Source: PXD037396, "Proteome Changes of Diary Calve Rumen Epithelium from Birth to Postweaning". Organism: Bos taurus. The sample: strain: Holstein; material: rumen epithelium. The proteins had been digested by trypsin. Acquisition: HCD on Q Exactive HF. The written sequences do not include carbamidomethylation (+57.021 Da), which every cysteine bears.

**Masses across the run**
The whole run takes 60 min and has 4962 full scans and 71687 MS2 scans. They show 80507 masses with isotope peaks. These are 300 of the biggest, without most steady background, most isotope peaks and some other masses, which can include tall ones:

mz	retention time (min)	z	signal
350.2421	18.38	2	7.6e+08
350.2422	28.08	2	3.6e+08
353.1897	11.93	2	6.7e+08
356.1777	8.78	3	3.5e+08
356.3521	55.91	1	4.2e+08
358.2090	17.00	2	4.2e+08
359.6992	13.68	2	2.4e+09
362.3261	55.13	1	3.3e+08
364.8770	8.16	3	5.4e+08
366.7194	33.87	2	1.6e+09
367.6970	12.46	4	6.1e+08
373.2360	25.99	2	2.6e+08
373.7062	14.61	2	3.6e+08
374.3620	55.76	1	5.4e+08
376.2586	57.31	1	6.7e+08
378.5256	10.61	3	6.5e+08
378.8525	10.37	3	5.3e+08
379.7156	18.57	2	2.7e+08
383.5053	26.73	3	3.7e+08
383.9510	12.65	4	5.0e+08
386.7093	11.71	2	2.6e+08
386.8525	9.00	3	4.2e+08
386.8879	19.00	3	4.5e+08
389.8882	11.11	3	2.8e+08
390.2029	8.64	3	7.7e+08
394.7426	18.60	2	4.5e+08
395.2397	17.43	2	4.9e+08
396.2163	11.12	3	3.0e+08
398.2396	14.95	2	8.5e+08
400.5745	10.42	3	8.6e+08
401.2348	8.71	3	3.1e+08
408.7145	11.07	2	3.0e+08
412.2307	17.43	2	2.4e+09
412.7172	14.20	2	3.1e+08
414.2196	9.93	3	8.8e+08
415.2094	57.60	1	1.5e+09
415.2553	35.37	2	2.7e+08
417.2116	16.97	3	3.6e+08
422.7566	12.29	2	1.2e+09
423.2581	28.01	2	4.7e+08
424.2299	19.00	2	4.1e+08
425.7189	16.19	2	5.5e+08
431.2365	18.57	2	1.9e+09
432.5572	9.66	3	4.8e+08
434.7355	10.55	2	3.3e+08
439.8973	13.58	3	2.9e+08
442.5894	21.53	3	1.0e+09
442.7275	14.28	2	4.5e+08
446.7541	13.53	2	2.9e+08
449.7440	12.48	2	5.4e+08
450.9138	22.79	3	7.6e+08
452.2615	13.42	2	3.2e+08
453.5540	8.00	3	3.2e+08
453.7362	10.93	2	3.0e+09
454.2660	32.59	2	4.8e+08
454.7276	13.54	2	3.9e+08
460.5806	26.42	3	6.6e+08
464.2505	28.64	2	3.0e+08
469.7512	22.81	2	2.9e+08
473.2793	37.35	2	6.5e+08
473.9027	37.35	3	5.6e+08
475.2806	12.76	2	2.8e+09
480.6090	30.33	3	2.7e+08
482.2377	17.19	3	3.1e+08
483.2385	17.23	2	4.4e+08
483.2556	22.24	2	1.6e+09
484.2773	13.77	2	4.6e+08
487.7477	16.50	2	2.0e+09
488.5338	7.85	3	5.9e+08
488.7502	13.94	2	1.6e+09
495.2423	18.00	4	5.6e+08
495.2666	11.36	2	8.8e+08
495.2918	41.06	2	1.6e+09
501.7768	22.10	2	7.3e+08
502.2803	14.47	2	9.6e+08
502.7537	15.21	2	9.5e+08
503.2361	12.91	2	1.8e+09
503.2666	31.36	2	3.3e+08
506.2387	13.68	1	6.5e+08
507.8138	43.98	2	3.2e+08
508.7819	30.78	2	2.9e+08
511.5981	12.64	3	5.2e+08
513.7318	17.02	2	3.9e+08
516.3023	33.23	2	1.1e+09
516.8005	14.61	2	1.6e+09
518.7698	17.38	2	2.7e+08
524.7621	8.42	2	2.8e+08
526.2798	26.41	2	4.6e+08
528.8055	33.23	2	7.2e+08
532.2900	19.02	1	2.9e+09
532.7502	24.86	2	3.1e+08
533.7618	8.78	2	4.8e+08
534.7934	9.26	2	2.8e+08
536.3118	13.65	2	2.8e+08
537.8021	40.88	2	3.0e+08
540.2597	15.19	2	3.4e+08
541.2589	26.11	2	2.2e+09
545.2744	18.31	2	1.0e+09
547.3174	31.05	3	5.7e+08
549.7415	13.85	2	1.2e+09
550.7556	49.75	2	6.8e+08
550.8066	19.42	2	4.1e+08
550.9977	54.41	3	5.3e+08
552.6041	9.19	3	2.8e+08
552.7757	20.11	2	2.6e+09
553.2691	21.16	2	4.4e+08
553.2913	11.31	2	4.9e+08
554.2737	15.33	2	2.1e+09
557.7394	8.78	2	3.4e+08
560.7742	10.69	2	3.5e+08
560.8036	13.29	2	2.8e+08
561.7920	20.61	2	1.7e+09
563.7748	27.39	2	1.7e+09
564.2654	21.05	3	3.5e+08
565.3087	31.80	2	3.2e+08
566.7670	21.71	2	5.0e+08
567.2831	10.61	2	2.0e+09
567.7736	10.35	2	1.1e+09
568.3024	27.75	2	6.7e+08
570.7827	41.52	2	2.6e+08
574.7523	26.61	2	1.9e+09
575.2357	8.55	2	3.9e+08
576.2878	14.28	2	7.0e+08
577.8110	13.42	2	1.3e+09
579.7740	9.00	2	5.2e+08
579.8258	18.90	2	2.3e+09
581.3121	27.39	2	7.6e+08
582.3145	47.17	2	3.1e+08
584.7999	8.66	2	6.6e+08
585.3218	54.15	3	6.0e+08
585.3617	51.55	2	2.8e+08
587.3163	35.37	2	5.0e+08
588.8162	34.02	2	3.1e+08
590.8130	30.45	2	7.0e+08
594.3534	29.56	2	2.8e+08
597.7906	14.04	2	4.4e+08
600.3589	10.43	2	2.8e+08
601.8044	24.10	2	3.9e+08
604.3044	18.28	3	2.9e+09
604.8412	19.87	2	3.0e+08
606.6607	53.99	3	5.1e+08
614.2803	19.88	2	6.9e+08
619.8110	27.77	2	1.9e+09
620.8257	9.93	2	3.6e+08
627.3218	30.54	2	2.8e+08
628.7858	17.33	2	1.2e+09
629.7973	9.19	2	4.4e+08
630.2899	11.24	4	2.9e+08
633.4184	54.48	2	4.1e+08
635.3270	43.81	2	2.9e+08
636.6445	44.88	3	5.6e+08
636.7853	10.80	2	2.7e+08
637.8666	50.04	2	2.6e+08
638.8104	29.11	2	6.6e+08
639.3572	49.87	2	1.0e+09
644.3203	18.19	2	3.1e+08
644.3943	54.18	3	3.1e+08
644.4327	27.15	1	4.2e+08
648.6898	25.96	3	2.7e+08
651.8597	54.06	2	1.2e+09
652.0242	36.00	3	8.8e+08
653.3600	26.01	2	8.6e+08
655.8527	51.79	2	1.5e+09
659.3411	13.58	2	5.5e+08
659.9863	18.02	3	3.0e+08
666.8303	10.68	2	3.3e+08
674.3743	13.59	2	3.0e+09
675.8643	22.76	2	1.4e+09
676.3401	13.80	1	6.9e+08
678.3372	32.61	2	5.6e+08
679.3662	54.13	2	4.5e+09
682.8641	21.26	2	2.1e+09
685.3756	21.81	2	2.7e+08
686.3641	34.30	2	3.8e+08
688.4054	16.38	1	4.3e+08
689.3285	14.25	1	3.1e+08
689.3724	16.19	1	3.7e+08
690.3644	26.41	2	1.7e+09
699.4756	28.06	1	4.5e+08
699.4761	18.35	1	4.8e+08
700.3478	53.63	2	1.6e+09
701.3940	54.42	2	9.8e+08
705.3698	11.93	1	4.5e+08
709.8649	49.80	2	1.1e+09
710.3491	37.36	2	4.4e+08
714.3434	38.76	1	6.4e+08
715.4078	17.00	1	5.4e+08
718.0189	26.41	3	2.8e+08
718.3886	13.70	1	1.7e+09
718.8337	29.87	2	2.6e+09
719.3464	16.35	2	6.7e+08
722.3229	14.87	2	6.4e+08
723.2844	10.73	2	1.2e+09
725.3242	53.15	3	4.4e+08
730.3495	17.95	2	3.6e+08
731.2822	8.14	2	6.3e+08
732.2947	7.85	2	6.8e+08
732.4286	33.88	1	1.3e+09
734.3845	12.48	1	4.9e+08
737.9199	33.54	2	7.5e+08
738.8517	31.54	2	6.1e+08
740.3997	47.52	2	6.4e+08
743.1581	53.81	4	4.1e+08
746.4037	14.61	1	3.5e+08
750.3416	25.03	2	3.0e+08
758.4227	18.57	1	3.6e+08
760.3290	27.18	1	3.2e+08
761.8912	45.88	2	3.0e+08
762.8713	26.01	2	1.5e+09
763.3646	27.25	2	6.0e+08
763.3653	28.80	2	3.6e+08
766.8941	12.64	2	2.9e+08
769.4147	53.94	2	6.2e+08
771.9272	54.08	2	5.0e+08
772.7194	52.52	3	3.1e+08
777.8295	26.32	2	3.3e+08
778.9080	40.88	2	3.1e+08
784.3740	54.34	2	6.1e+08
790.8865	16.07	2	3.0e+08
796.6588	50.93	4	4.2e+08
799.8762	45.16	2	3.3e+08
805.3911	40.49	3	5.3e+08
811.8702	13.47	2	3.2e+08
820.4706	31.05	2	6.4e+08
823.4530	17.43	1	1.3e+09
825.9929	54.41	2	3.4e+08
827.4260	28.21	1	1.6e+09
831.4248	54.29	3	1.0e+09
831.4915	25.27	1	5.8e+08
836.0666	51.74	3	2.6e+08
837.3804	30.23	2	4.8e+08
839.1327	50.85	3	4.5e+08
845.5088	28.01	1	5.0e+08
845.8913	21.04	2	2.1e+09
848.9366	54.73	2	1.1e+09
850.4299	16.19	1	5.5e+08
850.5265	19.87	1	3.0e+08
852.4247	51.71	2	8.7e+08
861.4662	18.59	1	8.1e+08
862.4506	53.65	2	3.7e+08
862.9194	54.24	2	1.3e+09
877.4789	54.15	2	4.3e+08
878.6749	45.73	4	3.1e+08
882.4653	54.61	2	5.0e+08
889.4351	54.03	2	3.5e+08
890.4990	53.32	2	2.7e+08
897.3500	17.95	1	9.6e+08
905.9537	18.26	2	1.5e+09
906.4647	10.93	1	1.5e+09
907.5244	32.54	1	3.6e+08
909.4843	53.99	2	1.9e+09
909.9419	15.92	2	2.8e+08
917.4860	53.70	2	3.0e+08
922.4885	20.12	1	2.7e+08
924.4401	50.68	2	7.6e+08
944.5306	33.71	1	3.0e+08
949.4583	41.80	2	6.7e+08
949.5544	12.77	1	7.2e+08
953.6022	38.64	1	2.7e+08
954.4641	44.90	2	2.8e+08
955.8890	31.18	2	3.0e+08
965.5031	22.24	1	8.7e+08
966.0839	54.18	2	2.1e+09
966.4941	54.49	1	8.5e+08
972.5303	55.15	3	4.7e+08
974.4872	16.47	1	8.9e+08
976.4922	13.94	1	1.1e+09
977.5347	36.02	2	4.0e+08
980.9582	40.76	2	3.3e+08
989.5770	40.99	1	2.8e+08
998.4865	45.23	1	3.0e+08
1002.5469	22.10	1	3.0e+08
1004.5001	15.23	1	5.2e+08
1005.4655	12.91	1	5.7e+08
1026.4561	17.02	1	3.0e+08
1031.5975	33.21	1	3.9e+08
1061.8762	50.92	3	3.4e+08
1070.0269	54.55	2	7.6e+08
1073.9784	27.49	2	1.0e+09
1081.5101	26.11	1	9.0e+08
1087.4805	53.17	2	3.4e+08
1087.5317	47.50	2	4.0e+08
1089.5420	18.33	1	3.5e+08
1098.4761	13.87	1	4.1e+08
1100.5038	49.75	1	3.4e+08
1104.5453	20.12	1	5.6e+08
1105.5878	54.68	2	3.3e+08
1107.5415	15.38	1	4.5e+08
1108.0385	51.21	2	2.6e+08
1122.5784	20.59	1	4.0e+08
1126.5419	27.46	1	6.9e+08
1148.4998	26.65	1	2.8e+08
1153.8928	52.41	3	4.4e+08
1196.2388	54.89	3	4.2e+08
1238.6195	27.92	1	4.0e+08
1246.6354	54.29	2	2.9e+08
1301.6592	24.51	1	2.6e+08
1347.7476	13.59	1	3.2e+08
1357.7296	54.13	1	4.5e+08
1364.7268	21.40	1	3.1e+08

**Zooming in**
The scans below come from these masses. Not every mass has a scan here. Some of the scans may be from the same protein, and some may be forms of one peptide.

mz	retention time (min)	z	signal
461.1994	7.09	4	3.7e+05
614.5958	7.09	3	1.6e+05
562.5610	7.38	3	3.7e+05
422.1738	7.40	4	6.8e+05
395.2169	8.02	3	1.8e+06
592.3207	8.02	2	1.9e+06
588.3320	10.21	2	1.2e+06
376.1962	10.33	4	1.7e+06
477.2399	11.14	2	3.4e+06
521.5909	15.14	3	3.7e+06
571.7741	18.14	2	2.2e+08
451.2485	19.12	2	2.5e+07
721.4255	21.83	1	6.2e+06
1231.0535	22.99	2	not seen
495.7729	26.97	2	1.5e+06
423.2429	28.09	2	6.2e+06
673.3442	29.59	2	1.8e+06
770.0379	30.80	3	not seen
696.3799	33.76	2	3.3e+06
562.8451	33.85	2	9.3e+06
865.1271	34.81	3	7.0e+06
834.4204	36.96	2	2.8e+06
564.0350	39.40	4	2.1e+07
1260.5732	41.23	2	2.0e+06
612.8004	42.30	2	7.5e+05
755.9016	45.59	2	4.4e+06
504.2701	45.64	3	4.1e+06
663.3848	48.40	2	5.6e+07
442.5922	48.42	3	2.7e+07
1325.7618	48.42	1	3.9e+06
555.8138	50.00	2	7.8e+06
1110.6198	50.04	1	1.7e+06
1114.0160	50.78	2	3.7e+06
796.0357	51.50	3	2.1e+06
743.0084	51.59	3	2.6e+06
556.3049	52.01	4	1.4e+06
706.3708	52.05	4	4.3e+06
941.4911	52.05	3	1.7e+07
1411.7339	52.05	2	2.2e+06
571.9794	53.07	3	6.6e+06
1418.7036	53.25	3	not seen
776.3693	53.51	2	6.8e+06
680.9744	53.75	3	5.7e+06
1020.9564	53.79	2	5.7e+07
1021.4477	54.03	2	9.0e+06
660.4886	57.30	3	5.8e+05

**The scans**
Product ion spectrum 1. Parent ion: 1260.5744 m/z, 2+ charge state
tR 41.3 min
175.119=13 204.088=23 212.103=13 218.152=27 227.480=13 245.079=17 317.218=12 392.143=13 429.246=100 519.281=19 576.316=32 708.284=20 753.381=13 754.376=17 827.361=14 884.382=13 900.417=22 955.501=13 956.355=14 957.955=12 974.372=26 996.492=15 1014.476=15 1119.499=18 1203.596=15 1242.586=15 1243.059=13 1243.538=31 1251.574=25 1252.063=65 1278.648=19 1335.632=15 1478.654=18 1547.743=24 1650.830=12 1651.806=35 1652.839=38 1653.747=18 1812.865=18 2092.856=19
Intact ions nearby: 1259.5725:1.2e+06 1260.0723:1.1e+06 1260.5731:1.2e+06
Peptide: EWGYADHNGPDHWHELFPNAK
ID confidence: 90%
Peak assignments:
218.15,y2
429.25,y4
576.32,y5
955.50,y8
956.36,b8-NH3
1252.06,prec-NH3(2+)
1278.65,y10
1547.74,y13

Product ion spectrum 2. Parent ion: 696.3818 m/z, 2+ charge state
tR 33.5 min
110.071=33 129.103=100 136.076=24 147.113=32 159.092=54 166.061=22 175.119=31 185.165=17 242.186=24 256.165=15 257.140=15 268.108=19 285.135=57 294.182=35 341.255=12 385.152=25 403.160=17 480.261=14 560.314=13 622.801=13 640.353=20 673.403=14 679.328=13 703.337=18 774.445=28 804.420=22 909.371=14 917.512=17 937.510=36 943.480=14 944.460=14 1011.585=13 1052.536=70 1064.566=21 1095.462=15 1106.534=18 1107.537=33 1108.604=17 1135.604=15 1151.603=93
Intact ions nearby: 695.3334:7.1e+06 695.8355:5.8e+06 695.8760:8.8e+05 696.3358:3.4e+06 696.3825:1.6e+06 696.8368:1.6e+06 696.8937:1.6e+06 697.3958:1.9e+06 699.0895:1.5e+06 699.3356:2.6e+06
Peptide: KGAAFLGLGTDSVR
ID confidence: 90%
Peak assignments:
175.12,y1
804.42,y8
917.51,y9
1064.57,y10
1135.60,y11

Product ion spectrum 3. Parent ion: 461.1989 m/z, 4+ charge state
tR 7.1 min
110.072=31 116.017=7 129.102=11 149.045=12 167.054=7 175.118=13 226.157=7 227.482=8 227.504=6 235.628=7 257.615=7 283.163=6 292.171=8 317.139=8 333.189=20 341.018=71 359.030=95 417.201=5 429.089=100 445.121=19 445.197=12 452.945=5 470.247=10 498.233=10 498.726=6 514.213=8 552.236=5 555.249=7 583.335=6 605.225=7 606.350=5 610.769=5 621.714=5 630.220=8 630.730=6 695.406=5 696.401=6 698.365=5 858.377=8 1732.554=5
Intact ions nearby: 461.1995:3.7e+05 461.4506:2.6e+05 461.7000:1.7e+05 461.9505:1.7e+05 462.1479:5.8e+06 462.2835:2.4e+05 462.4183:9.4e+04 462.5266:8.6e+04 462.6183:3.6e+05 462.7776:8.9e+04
Peptide: RCQCQGGHCDLHTGR
ID confidence: 99%
Peak assignments:
110.07,imm(H)
175.12,y1
235.63,y4(2+)
283.16,y5-H2O(2+)
292.17,y5(2+)
317.14,b2
333.19,y3
417.20,a3
445.20,b3
470.25,y4
498.23,y8(2+)
555.25,y10(2+)
583.34,y5
605.23,b4
610.77,y11-NH3(2+)
621.71,b10-NH3(2+)
630.22,b10(2+)
698.37,y6
858.38,y7

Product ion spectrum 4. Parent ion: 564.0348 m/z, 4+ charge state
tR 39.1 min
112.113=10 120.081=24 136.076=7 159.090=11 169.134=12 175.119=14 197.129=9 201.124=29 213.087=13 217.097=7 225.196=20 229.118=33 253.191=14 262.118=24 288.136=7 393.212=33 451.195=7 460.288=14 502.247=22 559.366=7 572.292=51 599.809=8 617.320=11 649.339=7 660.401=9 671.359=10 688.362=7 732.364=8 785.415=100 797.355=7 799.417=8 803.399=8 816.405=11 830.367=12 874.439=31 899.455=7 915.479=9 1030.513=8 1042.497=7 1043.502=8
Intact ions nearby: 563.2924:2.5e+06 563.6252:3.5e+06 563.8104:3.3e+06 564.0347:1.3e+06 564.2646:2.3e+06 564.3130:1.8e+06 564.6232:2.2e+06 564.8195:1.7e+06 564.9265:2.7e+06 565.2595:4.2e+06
Peptide: TSPVADAAGWVDVDKDTLQHK
ID confidence: 60%
Peak assignments:
159.09,imm(W)
599.81,y10(2+)
649.34,y11(2+)
899.46,y16(2+)

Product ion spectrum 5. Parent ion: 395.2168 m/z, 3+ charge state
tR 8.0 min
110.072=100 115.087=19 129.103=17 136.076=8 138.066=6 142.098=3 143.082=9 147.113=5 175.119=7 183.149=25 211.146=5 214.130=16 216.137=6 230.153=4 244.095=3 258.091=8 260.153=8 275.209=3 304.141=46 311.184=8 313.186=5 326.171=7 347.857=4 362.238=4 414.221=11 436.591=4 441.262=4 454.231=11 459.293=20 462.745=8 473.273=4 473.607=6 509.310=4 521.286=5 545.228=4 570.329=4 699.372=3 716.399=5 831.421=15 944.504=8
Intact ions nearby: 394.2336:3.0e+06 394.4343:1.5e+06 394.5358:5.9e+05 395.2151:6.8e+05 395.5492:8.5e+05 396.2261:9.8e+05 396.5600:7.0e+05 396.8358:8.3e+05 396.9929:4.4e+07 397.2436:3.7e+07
Peptide: AAPIDQEPSKK
ID confidence: 99%
Peak assignments:
115.09,a2
129.10,y1-H2O
143.08,b2
147.11,y1
230.15,y4(2+)
275.21,y2
313.19,int PSK
326.17,int PID
347.86,y9(3+)
362.24,y3
454.23,int PIDQ
459.29,y4
521.29,y9(2+)
570.33,y5-H2O
699.37,y6-NH3
716.40,y6
831.42,y7
944.50,y8

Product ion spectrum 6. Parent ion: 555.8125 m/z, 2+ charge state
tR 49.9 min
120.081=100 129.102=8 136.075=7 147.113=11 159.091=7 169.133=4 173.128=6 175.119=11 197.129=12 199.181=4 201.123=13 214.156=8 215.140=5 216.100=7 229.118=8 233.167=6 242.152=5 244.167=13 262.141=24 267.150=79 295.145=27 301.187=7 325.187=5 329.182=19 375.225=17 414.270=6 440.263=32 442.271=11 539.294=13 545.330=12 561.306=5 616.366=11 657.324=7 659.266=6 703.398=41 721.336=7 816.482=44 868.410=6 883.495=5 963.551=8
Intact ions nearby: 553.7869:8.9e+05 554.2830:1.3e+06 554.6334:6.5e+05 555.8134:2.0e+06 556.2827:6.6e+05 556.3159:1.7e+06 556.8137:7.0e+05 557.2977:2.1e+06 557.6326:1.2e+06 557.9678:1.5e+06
Peptide: FFLSAGLIDK
ID confidence: 99%
Peak assignments:
120.08,imm(F)
129.10,y1-H2O
147.11,y1
173.13,int LS-CO
201.12,int LS
216.10,int SAG
229.12,int ID
242.15,int AGL
262.14,y2
267.15,a2
295.15,b2
329.18,int LSAG
375.23,y3
545.33,y5
616.37,y6
703.40,y7
816.48,y8
963.55,y9

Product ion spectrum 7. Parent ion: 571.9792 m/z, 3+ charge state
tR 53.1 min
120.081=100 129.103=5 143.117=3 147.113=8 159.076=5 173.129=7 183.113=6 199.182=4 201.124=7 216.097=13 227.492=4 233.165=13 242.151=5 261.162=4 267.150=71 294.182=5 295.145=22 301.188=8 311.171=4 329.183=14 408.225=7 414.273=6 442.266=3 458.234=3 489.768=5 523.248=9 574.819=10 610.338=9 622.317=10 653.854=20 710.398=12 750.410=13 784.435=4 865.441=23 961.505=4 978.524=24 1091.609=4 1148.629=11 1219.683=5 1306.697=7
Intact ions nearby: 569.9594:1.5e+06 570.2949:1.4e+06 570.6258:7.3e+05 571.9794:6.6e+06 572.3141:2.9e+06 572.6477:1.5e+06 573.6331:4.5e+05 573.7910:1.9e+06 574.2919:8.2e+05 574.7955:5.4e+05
Compared with scan 6, the neutral mass is about 603.31 Da heavier. Recurring here: scan 6's b2 and y1. Moved by the same mass: scan 6's y2 to 865.44 (y7 here), y3 to 978.52 (y8 here), y5 to 1148.63 (y10 here), y6 to 1219.68 (y11 here).
Peptide: FFLSAGLIDKVDNFK
ID confidence: 99%
Peak assignments:
120.08,imm(F)
129.10,y1-H2O
147.11,y1
159.08,int SA
173.13,int LS-CO
183.11,int LS-H2O
201.12,int LS
216.10,int SAG
233.17,int FL-CO
242.15,int AGL
261.16,int FL
267.15,a2
294.18,y2
295.15,b2
329.18,int LSAG
408.23,b3
489.77,y8(2+)
523.25,y4
574.82,y10(2+)
610.34,y11(2+)
622.32,y5
653.85,b12(2+)
710.40,y13(2+)
750.41,y6
865.44,y7
961.51,y8-NH3
978.52,y8
1091.61,y9
1148.63,y10
1219.68,y11
1306.70,b12

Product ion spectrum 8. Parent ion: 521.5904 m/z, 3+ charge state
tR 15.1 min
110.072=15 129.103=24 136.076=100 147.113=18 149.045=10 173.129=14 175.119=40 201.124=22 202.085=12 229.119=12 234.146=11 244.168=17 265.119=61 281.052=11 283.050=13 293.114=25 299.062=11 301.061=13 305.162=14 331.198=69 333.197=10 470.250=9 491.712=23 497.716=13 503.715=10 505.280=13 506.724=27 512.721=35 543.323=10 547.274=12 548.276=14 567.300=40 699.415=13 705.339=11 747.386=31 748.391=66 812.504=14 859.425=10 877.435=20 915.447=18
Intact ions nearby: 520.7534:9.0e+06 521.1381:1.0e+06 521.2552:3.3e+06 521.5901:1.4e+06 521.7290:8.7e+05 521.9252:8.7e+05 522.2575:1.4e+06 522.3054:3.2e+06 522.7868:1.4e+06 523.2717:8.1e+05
Peptide: KGSMMIGYQPHGTR
ID confidence: 90%
Peak assignments:
110.07,imm(H)
136.08,imm(Y)
175.12,y1
470.25,y4
567.30,y5
705.34,b7
915.45,y8

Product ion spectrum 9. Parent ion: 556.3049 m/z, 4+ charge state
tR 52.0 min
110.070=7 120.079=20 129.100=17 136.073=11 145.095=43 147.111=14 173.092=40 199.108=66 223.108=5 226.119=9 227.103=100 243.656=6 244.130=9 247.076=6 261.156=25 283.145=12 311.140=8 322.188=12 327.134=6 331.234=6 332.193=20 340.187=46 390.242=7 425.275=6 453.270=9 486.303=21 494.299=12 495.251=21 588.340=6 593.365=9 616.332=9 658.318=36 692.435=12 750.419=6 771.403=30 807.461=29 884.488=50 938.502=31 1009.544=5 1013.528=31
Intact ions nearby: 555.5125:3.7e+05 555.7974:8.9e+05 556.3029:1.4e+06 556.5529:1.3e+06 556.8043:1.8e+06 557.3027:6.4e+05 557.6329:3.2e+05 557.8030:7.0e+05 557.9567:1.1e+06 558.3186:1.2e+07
Peptide: ALHPSVPAFGGHSFLAFPTLR
ID confidence: 45%
Competing matches: LTPQGQRDLDRIAGQVAAANK (prob. 20%)
More than one peptide fits the precursor and some of the fragments.
Peak assignments for the leading candidate:
110.07,imm(H)
120.08,imm(F)
243.66,y4(2+)
322.19,b3
486.30,y4

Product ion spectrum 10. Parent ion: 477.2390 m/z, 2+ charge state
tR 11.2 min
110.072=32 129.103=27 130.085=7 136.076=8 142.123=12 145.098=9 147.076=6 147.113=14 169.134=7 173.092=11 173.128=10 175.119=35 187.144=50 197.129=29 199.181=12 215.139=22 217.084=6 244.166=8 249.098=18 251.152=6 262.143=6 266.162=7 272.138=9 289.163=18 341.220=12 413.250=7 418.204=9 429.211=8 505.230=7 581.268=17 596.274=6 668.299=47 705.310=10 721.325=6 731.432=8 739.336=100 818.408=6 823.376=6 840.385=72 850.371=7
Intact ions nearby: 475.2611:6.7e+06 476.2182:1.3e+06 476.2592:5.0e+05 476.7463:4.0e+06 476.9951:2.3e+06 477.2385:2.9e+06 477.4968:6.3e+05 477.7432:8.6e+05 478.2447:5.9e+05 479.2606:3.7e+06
Peptide: ITASYENR
ID confidence: 99%
Peak assignments:
136.08,imm(Y)
145.10,int TA-CO
173.09,int TA
175.12,y1
187.14,a2
197.13,b2-H2O
215.14,b2
272.14,y2-NH3
289.16,y2
418.20,y3
581.27,y4
668.30,y5
721.33,y6-H2O
739.34,y6
840.39,y7

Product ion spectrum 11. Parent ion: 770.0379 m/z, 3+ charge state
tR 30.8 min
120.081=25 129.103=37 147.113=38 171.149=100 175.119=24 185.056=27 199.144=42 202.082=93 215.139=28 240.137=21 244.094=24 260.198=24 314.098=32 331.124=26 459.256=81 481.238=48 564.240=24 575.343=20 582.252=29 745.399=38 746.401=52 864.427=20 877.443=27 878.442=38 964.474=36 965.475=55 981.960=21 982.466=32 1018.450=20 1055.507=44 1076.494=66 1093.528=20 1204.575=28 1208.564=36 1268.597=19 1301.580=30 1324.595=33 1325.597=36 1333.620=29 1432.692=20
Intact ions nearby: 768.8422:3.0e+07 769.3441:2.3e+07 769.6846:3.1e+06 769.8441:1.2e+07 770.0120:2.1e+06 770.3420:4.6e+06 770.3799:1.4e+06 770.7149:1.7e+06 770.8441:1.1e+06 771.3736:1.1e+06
Peptide: EISHDPSLKPWTASYDPGSAK with a sodium ion in place of a proton (+21.982 Da); the site is not settled
ID confidence: 40%
Peak assignments:
129.10,y1-H2O
147.11,y1
215.14,a2
459.26,y5
564.24,b5-H2O
582.25,b5
1018.45,y10
1301.58,y12

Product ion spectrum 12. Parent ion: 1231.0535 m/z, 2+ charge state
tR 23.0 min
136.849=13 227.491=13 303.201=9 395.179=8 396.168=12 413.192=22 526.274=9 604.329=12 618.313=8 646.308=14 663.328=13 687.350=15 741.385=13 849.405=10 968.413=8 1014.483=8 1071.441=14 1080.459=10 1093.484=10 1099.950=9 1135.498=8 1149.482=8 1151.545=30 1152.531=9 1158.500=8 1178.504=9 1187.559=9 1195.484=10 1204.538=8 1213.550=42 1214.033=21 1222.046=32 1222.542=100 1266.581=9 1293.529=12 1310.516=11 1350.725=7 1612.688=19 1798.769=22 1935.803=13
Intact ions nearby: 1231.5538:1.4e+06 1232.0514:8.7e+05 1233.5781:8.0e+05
Peptide: QFHLHWGSSDDHGSEHSVDGVK
ID confidence: 99%
Peak assignments:
303.20,y3
395.18,b3-H2O
396.17,b3-NH3
413.19,b3
526.27,b4
604.33,y6
646.31,b5-NH3
663.33,b5
741.39,y7
849.41,b6
968.41,y18(2+)
1014.48,y10
1071.44,b19-NH3(2+)
1093.48,y20(2+)
1099.95,b20-NH3(2+)
1149.48,b21-NH3(2+)
1151.55,y11
1158.50,y21-NH3(2+)
1178.50,b10-NH3
1222.05,prec-H2O(2+)
1222.54,prec-NH3(2+)
1266.58,y12
1293.53,b11-NH3
1612.69,y16
1798.77,y17
1935.80,y18

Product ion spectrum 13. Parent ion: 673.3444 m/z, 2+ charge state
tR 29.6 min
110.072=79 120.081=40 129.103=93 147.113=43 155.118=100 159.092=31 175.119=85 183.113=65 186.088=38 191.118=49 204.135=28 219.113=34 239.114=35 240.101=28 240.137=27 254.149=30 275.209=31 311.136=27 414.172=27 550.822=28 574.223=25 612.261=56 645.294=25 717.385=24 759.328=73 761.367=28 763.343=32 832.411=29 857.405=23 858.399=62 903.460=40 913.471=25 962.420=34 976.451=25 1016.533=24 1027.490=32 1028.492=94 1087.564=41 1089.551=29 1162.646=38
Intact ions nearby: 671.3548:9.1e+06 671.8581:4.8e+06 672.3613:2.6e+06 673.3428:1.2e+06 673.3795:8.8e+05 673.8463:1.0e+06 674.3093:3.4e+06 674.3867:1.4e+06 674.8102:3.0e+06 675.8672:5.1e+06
Peptide: EQALADLNSVER via the M+1 peak
ID confidence: 80%
Peak assignments:
175.12,y1
240.10,b2-H2O
311.14,b3-H2O
717.39,y6
832.41,y7
903.46,y8
1016.53,y9
1087.56,y10

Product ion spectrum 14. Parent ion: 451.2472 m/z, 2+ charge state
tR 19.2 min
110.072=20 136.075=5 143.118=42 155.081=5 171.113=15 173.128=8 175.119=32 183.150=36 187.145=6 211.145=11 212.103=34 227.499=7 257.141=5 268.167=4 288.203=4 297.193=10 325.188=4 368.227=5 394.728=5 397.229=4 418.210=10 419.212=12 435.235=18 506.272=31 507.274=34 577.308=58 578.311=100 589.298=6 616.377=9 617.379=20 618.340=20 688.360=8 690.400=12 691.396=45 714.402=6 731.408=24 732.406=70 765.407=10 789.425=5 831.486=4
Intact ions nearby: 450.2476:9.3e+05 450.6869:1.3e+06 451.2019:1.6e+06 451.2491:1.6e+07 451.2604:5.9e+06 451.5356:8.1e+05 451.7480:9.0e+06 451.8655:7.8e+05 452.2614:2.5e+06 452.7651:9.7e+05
Peptide: GGPLAAPYR
ID confidence: 99%
Peak assignments:
136.08,imm(Y)
175.12,y1
212.10,b3
268.17,int GPL
297.19,a4
325.19,b4
418.21,y3-NH3
435.24,y3
506.27,y4
577.31,y5
690.40,y6

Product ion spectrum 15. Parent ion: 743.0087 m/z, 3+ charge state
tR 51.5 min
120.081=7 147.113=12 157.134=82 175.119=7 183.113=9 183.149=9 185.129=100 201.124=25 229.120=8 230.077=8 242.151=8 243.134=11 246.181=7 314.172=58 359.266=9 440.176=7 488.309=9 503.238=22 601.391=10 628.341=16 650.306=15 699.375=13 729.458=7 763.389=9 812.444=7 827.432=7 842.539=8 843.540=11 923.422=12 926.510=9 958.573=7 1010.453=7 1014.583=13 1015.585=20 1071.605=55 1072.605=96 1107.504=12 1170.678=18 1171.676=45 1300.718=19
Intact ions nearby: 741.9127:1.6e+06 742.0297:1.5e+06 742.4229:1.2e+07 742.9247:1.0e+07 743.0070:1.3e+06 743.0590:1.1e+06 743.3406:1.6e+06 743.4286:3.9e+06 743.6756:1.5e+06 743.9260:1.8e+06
Peptide: GKEAPFNNFN(+0.98)PSCLFPACR
ID confidence: 25%
Competing matches: GKEAPFNN(+0.98)FNPSCLFPACR (prob. 25%); GKEAPFN(+0.98)NFNPSCLFPACR (prob. 25%); GKEAPFNNFNPSCLFPACR via the M+1 peak (prob. 5%)
Peak assignments for the leading candidate:
120.08,imm(F)
175.12,y1
503.24,y4
650.31,y5
763.39,y6
923.42,y7
1010.45,y8
1107.50,y9

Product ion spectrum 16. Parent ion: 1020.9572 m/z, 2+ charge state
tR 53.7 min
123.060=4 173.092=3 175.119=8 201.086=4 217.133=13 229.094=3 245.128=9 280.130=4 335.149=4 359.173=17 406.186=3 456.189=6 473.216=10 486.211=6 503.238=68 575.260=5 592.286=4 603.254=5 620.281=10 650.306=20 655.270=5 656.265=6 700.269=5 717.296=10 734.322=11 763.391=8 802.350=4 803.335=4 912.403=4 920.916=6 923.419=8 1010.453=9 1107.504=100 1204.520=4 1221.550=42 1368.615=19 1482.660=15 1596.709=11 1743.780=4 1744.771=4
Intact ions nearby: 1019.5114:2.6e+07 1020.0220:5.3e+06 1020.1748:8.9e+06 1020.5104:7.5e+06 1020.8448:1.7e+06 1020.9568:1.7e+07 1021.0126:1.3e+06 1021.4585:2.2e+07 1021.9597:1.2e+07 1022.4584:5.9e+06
Peptide: EAPFNNFNPSCLFPACR
ID confidence: 99%
Peak assignments:
173.09,a2
175.12,y1
201.09,b2
217.13,int PF-CO
229.09,int NN
245.13,int PF
280.13,b3-H2O
335.15,y2
359.17,int PFN
406.19,y3
473.22,int PFNN
486.21,y4-NH3
503.24,y4
620.28,int PFNNF
650.31,y5
656.27,b6-NH3
734.32,int PFNNFN
763.39,y6
802.35,b7-H2O
803.34,b7-NH3
912.40,y15-NH3(2+)
920.92,y15(2+)
923.42,y7
1010.45,y8
1107.50,y9
1204.52,y10-NH3
1221.55,y10
1368.62,y11
1482.66,y12
1596.71,y13
1743.78,y14
1744.77,y14 iso1

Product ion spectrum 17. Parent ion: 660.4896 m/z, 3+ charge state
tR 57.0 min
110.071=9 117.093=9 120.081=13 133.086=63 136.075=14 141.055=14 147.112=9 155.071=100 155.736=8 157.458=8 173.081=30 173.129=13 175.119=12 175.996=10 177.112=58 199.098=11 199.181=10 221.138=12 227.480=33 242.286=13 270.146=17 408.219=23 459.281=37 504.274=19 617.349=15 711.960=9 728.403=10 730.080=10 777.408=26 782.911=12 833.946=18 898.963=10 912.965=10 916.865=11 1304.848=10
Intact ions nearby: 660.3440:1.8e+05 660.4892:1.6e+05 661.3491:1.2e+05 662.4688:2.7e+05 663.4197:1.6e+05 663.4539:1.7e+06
Peptide: no peptide assigned

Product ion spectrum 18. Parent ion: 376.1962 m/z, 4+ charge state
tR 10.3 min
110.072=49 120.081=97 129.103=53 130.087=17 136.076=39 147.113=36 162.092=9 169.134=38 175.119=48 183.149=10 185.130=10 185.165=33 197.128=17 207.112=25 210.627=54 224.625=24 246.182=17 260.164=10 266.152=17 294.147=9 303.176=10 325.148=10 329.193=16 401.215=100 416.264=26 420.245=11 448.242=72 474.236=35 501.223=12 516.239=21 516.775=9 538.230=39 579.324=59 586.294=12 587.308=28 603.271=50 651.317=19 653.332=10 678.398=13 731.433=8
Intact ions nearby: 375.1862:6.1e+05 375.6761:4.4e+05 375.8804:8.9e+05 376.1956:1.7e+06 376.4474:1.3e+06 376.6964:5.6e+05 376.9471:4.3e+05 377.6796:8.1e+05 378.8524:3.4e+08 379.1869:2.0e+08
Peptide: PVADSPHCHAALVK
ID confidence: 80%
Peak assignments:
110.07,imm(H)
129.10,y1-H2O
130.09,y1-NH3
147.11,y1
169.13,a2
197.13,b2
246.18,y2
501.22,b9(2+)
516.78,y9(2+)
653.33,y12(2+)

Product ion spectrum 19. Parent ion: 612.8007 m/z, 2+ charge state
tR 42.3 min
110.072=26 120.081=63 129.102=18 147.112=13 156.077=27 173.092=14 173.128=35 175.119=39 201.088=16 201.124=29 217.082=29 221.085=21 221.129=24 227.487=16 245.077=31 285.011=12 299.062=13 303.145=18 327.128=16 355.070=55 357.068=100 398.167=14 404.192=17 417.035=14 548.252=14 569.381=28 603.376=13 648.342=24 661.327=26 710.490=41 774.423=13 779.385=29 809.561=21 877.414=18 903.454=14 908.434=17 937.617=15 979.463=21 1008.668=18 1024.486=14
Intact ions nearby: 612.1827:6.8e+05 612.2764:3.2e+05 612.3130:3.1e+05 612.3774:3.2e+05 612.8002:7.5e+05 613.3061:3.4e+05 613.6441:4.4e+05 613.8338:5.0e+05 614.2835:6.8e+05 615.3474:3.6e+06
Peptide: VTFSDTGITFH
ID confidence: 99%
Peak assignments:
110.07,imm(H)
120.08,imm(F)
156.08,y1
173.13,a2
201.12,b2
303.15,y2
404.19,y3
877.41,y8
1024.49,y9

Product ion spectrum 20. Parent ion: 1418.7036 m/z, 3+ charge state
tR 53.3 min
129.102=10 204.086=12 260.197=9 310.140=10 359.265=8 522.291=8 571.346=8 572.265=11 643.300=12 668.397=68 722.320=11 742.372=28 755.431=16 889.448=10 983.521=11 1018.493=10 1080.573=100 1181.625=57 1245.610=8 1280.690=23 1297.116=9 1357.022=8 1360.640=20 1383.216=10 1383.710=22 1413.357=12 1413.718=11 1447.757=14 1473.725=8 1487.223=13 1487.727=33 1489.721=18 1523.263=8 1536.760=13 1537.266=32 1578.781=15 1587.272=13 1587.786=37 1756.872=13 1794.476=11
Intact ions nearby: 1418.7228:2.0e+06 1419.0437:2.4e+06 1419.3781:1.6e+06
Peptide: ADKQEAVFENLDKPGETQ(+0.98)VISYEMLHVTPPMSPPDVLK
ID confidence: 55%
Peak assignments:
129.10,y1-H2O
260.20,y2
310.14,int PPD
359.27,y3
522.29,int PPDVL
571.35,y5
572.27,b5
643.30,b6
668.40,y6
742.37,b7
755.43,y7
889.45,b8
983.52,y9
1018.49,b9
1080.57,y10
1181.63,y11
1245.61,b11
1280.69,y12
1297.12,b23(2+)
1360.64,b12
1383.71,y25(2+)
1447.76,y26(2+)
1487.73,b26(2+)
1537.27,b27(2+)
1578.78,b28-H2O(2+)
1587.79,b28(2+)
1756.87,y31(2+)

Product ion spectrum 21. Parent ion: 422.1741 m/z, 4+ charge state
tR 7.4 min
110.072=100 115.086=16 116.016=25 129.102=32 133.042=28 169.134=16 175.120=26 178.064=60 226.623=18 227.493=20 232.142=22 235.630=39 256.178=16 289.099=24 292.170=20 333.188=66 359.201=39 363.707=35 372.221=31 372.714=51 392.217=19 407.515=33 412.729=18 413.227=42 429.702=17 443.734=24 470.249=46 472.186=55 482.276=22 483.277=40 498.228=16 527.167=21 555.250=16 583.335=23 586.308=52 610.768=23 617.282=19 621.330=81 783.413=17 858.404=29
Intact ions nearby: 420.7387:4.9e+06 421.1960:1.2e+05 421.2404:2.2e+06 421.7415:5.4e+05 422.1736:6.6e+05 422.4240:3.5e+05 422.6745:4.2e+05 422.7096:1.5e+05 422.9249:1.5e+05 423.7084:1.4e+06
Against scan 3, this peptide measures about 156.10 Da lighter. Recurring here: that scan's y1, y3, y4, y4(2+), y5, y5(2+), y8(2+) and y10(2+). Shifted by that mass: that scan's b3 to 289.10 (b2 here).
Peptide: CQCQGGHCDLHTGR
ID confidence: 99%
Peak assignments:
110.07,imm(H)
133.04,a1
175.12,y1
226.62,y4-H2O(2+)
232.14,y2
235.63,y4(2+)
289.10,b2
292.17,y5(2+)
333.19,y3
429.70,y7(2+)
470.25,y4
498.23,y8(2+)
555.25,y10(2+)
583.34,y5
610.77,y11-NH3(2+)
858.40,y7

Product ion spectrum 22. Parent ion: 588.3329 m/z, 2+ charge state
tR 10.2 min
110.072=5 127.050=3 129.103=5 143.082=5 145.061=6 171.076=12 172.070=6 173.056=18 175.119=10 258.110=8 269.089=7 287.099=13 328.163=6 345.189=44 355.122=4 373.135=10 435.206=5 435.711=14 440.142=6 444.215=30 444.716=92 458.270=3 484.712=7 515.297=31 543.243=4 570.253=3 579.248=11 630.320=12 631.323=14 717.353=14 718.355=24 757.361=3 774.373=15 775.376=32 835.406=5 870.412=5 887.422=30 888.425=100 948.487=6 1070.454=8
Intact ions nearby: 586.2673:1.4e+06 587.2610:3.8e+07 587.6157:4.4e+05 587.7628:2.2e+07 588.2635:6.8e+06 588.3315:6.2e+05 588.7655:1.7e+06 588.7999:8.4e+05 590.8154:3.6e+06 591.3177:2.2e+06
Peptide: KVIYSQPNAR
ID confidence: 90%
Peak assignments:
175.12,y1
328.16,y6-NH3(2+)
835.41,y7
948.49,y8

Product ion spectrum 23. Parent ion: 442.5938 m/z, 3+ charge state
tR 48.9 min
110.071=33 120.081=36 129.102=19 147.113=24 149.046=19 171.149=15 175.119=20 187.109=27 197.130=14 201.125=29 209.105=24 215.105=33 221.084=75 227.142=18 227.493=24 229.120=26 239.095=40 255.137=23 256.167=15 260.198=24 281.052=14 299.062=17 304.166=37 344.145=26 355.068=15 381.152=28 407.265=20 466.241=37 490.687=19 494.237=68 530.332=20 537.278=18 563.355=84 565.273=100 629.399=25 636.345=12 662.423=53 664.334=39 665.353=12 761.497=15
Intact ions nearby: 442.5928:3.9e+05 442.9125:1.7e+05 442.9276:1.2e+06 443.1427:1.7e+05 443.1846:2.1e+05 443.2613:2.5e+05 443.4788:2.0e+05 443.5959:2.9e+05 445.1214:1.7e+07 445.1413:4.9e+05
Peptide: HADGIAVVGVFLK
ID confidence: 99%
Peak assignments:
110.07,imm(H)
120.08,imm(F)
129.10,y1-H2O
147.11,y1
209.11,b2
256.17,int VVG
260.20,y2
304.17,int GVF
381.15,b4
407.27,y3
466.24,a5
494.24,b5
537.28,a6
563.36,y5
565.27,b6
636.35,a7
662.42,y6
664.33,b7
761.50,y7

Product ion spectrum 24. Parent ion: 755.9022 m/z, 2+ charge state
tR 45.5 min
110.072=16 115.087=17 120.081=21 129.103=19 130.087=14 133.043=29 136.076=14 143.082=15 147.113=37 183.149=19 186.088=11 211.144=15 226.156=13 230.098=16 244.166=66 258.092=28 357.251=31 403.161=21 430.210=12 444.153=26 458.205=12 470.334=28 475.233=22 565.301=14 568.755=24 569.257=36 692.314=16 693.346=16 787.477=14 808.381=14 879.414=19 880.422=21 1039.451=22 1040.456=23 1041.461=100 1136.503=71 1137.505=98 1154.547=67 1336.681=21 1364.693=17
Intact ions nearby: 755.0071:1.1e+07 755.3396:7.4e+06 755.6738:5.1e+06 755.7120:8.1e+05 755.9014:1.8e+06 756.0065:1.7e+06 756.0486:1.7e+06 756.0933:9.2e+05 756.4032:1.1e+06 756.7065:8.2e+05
Peptide: DEWLRPEDLPIK
ID confidence: 90%
Peak assignments:
129.10,y1-H2O
130.09,y1-NH3
147.11,y1
183.15,int LP-CO
211.14,int LP
357.25,y3
403.16,a3
470.33,y4
1041.46,b8
1154.55,b9
1364.69,b11

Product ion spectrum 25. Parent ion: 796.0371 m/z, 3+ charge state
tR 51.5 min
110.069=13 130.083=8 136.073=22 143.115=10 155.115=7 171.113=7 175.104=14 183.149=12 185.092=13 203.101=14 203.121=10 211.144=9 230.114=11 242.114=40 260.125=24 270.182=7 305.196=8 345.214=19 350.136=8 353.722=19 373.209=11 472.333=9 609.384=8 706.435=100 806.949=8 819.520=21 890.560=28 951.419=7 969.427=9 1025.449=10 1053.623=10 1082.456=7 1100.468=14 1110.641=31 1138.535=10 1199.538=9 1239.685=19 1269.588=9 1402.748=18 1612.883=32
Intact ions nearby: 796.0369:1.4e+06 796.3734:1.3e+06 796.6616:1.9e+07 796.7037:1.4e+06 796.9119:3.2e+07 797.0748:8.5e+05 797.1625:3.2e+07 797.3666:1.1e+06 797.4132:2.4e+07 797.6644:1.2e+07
Peptide: MMDKVEFVHMLNATMCATTR
ID confidence: 60%
Peak assignments:
110.07,imm(H)
1025.45,y9
1138.54,y10
1269.59,y11
Probable second peptide in the scan: TTGIVMDSGDGVTHTVPIYEGYALPHAILR (4+, m/z 796.66): b2 203.10, b3 260.13, b4 373.21, y5 609.38, y6 706.44, y7 819.52, y8 890.56, y9 1053.62, y10 1110.64, y11 1239.69, y12 1402.75, y14 1612.88

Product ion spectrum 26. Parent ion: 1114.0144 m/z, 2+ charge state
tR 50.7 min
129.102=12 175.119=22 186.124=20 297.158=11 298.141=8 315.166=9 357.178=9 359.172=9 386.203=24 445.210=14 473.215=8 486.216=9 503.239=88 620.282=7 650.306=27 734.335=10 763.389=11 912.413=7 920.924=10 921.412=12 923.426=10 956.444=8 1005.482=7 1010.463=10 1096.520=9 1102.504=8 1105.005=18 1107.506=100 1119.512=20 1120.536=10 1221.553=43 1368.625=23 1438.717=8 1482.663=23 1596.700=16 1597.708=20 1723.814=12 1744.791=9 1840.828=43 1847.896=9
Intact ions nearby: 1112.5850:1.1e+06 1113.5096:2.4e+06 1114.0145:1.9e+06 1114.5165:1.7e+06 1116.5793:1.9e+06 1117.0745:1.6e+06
Peptide: GKEAPFNNFNPSCLFPACR via the M+1 peak
ID confidence: 99%
Peak assignments:
175.12,y1
186.12,b2
297.16,b3-H2O
298.14,b3-NH3
315.17,b3
359.17,int PFN
386.20,b4
445.21,int EAPF
473.22,int PFNN
486.22,y4-NH3
503.24,y4
620.28,int PFNNF
650.31,y5
763.39,y6
912.41,y15-NH3(2+)
920.92,y15(2+)
923.43,y7
956.44,y16(2+)
1005.48,b9
1010.46,y8
1102.50,b10-NH3
1105.01,prec-NH3(2+)
1107.51,y9
1119.51,b10
1221.55,y10
1368.63,y11
1482.66,y12
1596.70,y13
1597.71,y13 iso1
1723.81,b15
1840.83,y15

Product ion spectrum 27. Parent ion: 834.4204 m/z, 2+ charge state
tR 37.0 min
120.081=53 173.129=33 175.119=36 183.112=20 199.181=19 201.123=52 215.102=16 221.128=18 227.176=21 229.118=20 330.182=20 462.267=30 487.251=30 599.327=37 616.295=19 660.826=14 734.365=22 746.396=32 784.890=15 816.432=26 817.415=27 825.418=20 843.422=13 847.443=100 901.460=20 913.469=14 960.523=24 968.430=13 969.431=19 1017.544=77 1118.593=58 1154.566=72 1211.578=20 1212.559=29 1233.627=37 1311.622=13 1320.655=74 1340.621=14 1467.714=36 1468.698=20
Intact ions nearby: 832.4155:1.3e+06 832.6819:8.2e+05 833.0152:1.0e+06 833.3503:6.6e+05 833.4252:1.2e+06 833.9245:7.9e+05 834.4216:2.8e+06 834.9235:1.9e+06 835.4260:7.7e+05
Relative to scan 19, the neutral mass is about 443.24 Da heavier. The peaks in common include that scan's b2. Shifted by that mass: that scan's y1 to 599.33 (y5 here), y2 to 746.40 (y6 here), y3 to 847.44 (y7 here), y8 to 1320.66 (y12 here), y9 to 1467.71 (y13 here).
Peptide: VTFSDTGITFHSVTR
ID confidence: 99%
Peak assignments:
120.08,imm(F)
173.13,a2
175.12,y1
183.11,b2-H2O
201.12,b2
330.18,b3-H2O
462.27,y4
599.33,y5
660.83,y12(2+)
734.37,y13(2+)
746.40,y6
784.89,y14(2+)
825.42,prec-H2O(2+)
847.44,y7
960.52,y8
1017.54,y9
1118.59,y10
1233.63,y11
1320.66,y12
1467.71,y13

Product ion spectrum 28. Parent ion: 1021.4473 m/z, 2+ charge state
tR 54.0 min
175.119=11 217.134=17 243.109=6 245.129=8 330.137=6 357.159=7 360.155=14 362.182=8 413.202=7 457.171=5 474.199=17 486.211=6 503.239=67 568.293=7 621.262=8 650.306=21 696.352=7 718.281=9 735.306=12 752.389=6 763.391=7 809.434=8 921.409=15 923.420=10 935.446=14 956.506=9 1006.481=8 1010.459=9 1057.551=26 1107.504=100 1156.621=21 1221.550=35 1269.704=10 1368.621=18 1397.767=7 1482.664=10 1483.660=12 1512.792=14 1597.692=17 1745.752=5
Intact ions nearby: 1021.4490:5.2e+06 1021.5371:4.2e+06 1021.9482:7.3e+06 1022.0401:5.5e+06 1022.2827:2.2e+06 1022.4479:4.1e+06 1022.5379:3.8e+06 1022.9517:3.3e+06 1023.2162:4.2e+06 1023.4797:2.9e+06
Compared with scan 16, this peptide measures about 0.98 Da heavier. Recurring here: that scan's y5, y6, y7, y8, y9, y10, y11 and y12. Moved by the same mass, divided by the ion's charge: that scan's y13 to 1597.69, y15(2+) to 921.41.
Peptide: EAPFN(+0.98)NFNPSCLFPACR
ID confidence: 70%
Competing matches: EAPFNN(+0.98)FNPSCLFPACR (prob. 25%)
Positional isomers that this scan does not fully resolve.
Peak assignments for the leading candidate:
175.12,y1
217.13,int PF-CO
245.13,int PF
360.16,int PFN(+0.98)
474.20,int PFN(+0.98)N
486.21,y4-NH3
503.24,y4
650.31,y5
735.31,int PFN(+0.98)NFN
763.39,y6
921.41,y15(2+)
923.42,y7
1010.46,y8
1107.50,y9
1221.55,y10
1368.62,y11
1482.66,y12
1483.66,y12 iso1
1597.69,y13

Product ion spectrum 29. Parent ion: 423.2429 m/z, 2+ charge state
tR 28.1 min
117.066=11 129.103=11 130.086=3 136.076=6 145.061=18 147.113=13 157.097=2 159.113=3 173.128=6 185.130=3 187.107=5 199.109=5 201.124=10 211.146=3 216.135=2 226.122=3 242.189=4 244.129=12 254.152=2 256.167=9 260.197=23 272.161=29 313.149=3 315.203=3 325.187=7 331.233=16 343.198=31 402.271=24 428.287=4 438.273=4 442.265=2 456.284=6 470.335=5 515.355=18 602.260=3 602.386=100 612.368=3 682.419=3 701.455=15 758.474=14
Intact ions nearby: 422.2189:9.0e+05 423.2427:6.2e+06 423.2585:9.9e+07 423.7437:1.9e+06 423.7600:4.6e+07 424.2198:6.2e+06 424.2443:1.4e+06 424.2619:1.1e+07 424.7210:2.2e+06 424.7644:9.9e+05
Peptide: no peptide assigned
Part of the spectrum fits: SGVSLAALK (2+, m/z 423.26): b2 145.06, y1 147.11, b3 244.13, y2 260.20, y3 331.23, y4 402.27, y5 515.36, y6 602.39, y7 701.46, y8 758.47

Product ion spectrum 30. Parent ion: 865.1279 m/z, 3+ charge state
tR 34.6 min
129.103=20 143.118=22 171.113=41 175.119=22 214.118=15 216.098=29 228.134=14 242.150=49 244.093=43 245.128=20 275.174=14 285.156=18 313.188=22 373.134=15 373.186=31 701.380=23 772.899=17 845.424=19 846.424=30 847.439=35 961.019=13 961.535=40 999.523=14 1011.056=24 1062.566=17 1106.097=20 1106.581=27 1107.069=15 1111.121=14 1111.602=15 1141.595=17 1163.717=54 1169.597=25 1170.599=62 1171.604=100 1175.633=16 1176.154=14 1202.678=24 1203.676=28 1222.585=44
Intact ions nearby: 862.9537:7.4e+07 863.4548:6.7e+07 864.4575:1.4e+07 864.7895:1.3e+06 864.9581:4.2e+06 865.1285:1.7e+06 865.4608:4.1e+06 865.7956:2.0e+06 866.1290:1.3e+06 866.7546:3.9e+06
Peptide: NEESLVFVQ(+0.98)TDKPIYKPEQTVK
ID confidence: 60%
Competing matches: NEESLVFVQTDKPIYKPEQTVK via the M+1 peak (prob. 15%)
The 1 Da shift has two readings: isotope or deamidation.
Peak assignments for the leading candidate:
129.10,y1-H2O
216.10,a2
244.09,b2
373.13,b3
701.38,y6
961.54,y16(2+)
1011.06,y17(2+)
1111.12,y19(2+)
1175.63,y20(2+)
1202.68,y10
1203.68,y10 iso1

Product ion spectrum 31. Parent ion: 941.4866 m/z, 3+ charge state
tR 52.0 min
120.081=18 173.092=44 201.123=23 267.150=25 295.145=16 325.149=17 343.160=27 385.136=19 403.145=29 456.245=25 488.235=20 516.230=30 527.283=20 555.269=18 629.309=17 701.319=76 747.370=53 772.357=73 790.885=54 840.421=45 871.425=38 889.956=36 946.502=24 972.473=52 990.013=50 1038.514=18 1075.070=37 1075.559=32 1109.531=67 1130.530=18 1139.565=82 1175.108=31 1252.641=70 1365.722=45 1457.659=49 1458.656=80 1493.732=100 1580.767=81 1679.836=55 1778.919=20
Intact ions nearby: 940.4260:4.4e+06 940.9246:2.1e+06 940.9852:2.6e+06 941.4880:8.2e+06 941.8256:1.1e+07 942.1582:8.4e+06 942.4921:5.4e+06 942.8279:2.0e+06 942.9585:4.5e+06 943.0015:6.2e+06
Peptide: TATSLAEGLSLVVSPSSIHTVAPENEGR
ID confidence: 99%
Peak assignments:
173.09,b2
201.12,int SL
343.16,b4-H2O
456.25,b5-H2O
527.28,b6-H2O
555.27,y10(2+)
701.32,y6
747.37,y14(2+)
772.36,y7
790.89,y15(2+)
840.42,y16(2+)
871.43,y8
889.96,y17(2+)
946.50,y18(2+)
972.47,y9
990.01,y19(2+)
1075.07,y21(2+)
1109.53,y10
1175.11,y23(2+)
1493.73,y14
1580.77,y15
1679.84,y16
1778.92,y17

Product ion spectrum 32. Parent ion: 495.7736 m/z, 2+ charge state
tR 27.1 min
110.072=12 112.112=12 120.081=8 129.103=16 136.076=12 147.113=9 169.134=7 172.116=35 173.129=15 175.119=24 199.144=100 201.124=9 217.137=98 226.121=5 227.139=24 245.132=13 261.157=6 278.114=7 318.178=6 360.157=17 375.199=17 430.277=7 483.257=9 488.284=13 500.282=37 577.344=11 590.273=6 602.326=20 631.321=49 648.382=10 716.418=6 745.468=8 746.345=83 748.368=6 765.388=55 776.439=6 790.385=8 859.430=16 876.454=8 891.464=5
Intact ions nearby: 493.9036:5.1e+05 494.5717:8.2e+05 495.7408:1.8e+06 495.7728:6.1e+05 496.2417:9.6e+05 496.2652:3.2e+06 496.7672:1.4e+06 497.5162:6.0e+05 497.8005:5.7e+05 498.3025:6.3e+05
Peptide: VDQAFALAR
ID confidence: 90%
Peak assignments:
120.08,imm(F)
175.12,y1
430.28,y4
577.34,y5
648.38,y6
776.44,y7
891.46,y8
Probable second peptide in the scan: MIDMPVER (2+, m/z 495.74): b2 245.13, b3 360.16, y4 500.28, y5 631.32, y6 746.35, y7 859.43

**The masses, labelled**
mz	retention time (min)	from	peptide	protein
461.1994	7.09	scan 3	RCQCQGGHCDLHTGR	LAMA5
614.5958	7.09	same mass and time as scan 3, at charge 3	RCQCQGGHCDLHTGR	LAMA5
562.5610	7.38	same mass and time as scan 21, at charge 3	CQCQGGHCDLHTGR	LAMA5
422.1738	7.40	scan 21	CQCQGGHCDLHTGR	LAMA5
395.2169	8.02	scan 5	AAPIDQEPSKK	SARS1
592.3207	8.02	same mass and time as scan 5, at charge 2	AAPIDQEPSKK	SARS1
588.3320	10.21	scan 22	KVIYSQPNAR	F11R
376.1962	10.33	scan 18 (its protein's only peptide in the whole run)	PVADSPHCHAALVK (uncertain)	CBS, if the peptide is right (rests on one peptide)
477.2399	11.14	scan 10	ITASYENR	F11R
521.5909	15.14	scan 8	KGSMMIGYQPHGTR	CSAD
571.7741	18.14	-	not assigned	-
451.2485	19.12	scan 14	GGPLAAPYR	CA3
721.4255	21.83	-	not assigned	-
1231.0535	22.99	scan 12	QFHLHWGSSDDHGSEHSVDGVK	CA3
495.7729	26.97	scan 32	VDQAFALAR	CSAD
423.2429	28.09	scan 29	not assigned	-
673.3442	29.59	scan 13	EQALADLNSVER via the M+1 peak (uncertain)	-
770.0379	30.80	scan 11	EISHDPSLKPWTASYDPGSAK + a sodium ion in place of a proton (+21.982 Da) (site open) (only a guess)	CA3, if the peptide is right
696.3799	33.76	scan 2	KGAAFLGLGTDSVR	CSAD
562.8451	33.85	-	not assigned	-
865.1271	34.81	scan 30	NEESLVFVQ(+0.98)TDKPIYKPEQTVK (uncertain)	A2M, if the peptide is right
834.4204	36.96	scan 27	VTFSDTGITFHSVTR	F11R
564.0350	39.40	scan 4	TSPVADAAGWVDVDKDTLQHK (uncertain)	SQOR, if the peptide is right
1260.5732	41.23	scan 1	EWGYADHNGPDHWHELFPNAK	CA3
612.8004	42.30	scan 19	VTFSDTGITFH	F11R
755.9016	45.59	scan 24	DEWLRPEDLPIK	SARS1
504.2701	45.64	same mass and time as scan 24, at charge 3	DEWLRPEDLPIK	SARS1
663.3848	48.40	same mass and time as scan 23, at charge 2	HADGIAVVGVFLK	CA3
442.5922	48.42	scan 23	HADGIAVVGVFLK	CA3
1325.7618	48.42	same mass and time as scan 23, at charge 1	HADGIAVVGVFLK	CA3
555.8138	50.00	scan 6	FFLSAGLIDK	TMEM43
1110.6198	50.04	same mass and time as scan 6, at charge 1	FFLSAGLIDK	TMEM43
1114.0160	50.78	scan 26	GKEAPFNNFNPSCLFPACR via the M+1 peak	CA3
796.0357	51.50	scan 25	MMDKVEFVHMLNATMCATTR (uncertain)	SARS1, if the peptide is right
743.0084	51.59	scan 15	GKEAPFNNFN(+0.98)PSCLFPACR (modification uncertain)	CA3
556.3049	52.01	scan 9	ALHPSVPAFGGHSFLAFPTLR (only a guess)	AGRN, if the peptide is right
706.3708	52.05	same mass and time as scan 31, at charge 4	TATSLAEGLSLVVSPSSIHTVAPENEGR	TMEM43
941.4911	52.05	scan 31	TATSLAEGLSLVVSPSSIHTVAPENEGR	TMEM43
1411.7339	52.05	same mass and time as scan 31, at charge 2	TATSLAEGLSLVVSPSSIHTVAPENEGR	TMEM43
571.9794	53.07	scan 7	FFLSAGLIDKVDNFK	TMEM43
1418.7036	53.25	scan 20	ADKQEAVFENLDKPGETQ(+0.98)VISYEMLHVTPPMSPPDVLK (uncertain)	SQOR, if the peptide is right
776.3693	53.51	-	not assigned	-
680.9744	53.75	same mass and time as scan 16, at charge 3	EAPFNNFNPSCLFPACR	CA3
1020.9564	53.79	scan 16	EAPFNNFNPSCLFPACR	CA3
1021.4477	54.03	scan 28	EAPFN(+0.98)NFNPSCLFPACR (site uncertain)	CA3
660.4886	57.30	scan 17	not assigned	-

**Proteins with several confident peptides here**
- Scans 1, 12, 14, 15, 16, 23, 26 and 28: 6 peptides of Carbonic anhydrase 3 (CA3, Q3SZX4). These scans cover residues 4-24, 81-89, 92-113, 136-148 and 170-188 of its 260 residues. Scan 11 may belong here too.
- Scans 2, 8 and 32: 3 peptides of Cysteine sulfinic acid decarboxylase (CSAD, A0AAA9T8U5). These scans cover residues 216-229, 401-409 and 468-481 of its 513 residues.
- Scans 3 and 21: 2 peptides of Laminin subunit alpha-5 (LAMA5, A0A3Q1MA79). These scans cover residues 2107-2121 of its 3686 residues.
- Scans 5 and 24: 2 peptides of Serine--tRNA ligase, cytoplasmic (SARS1, Q9GMB8). These scans cover residues 282-293 and 473-483 of its 514 residues. Scan 25 may belong here too.
- Scans 6, 7 and 31: 3 peptides of TMEM43 protein (TMEM43, A6QQR5). These scans cover residues 60-87 and 190-204 of its 400 residues.
- Scans 10, 19, 22 and 27: 4 peptides of Junctional adhesion molecule A (F11R, Q9XT56). These scans cover residues 78-100 and 276-285 of its 298 residues.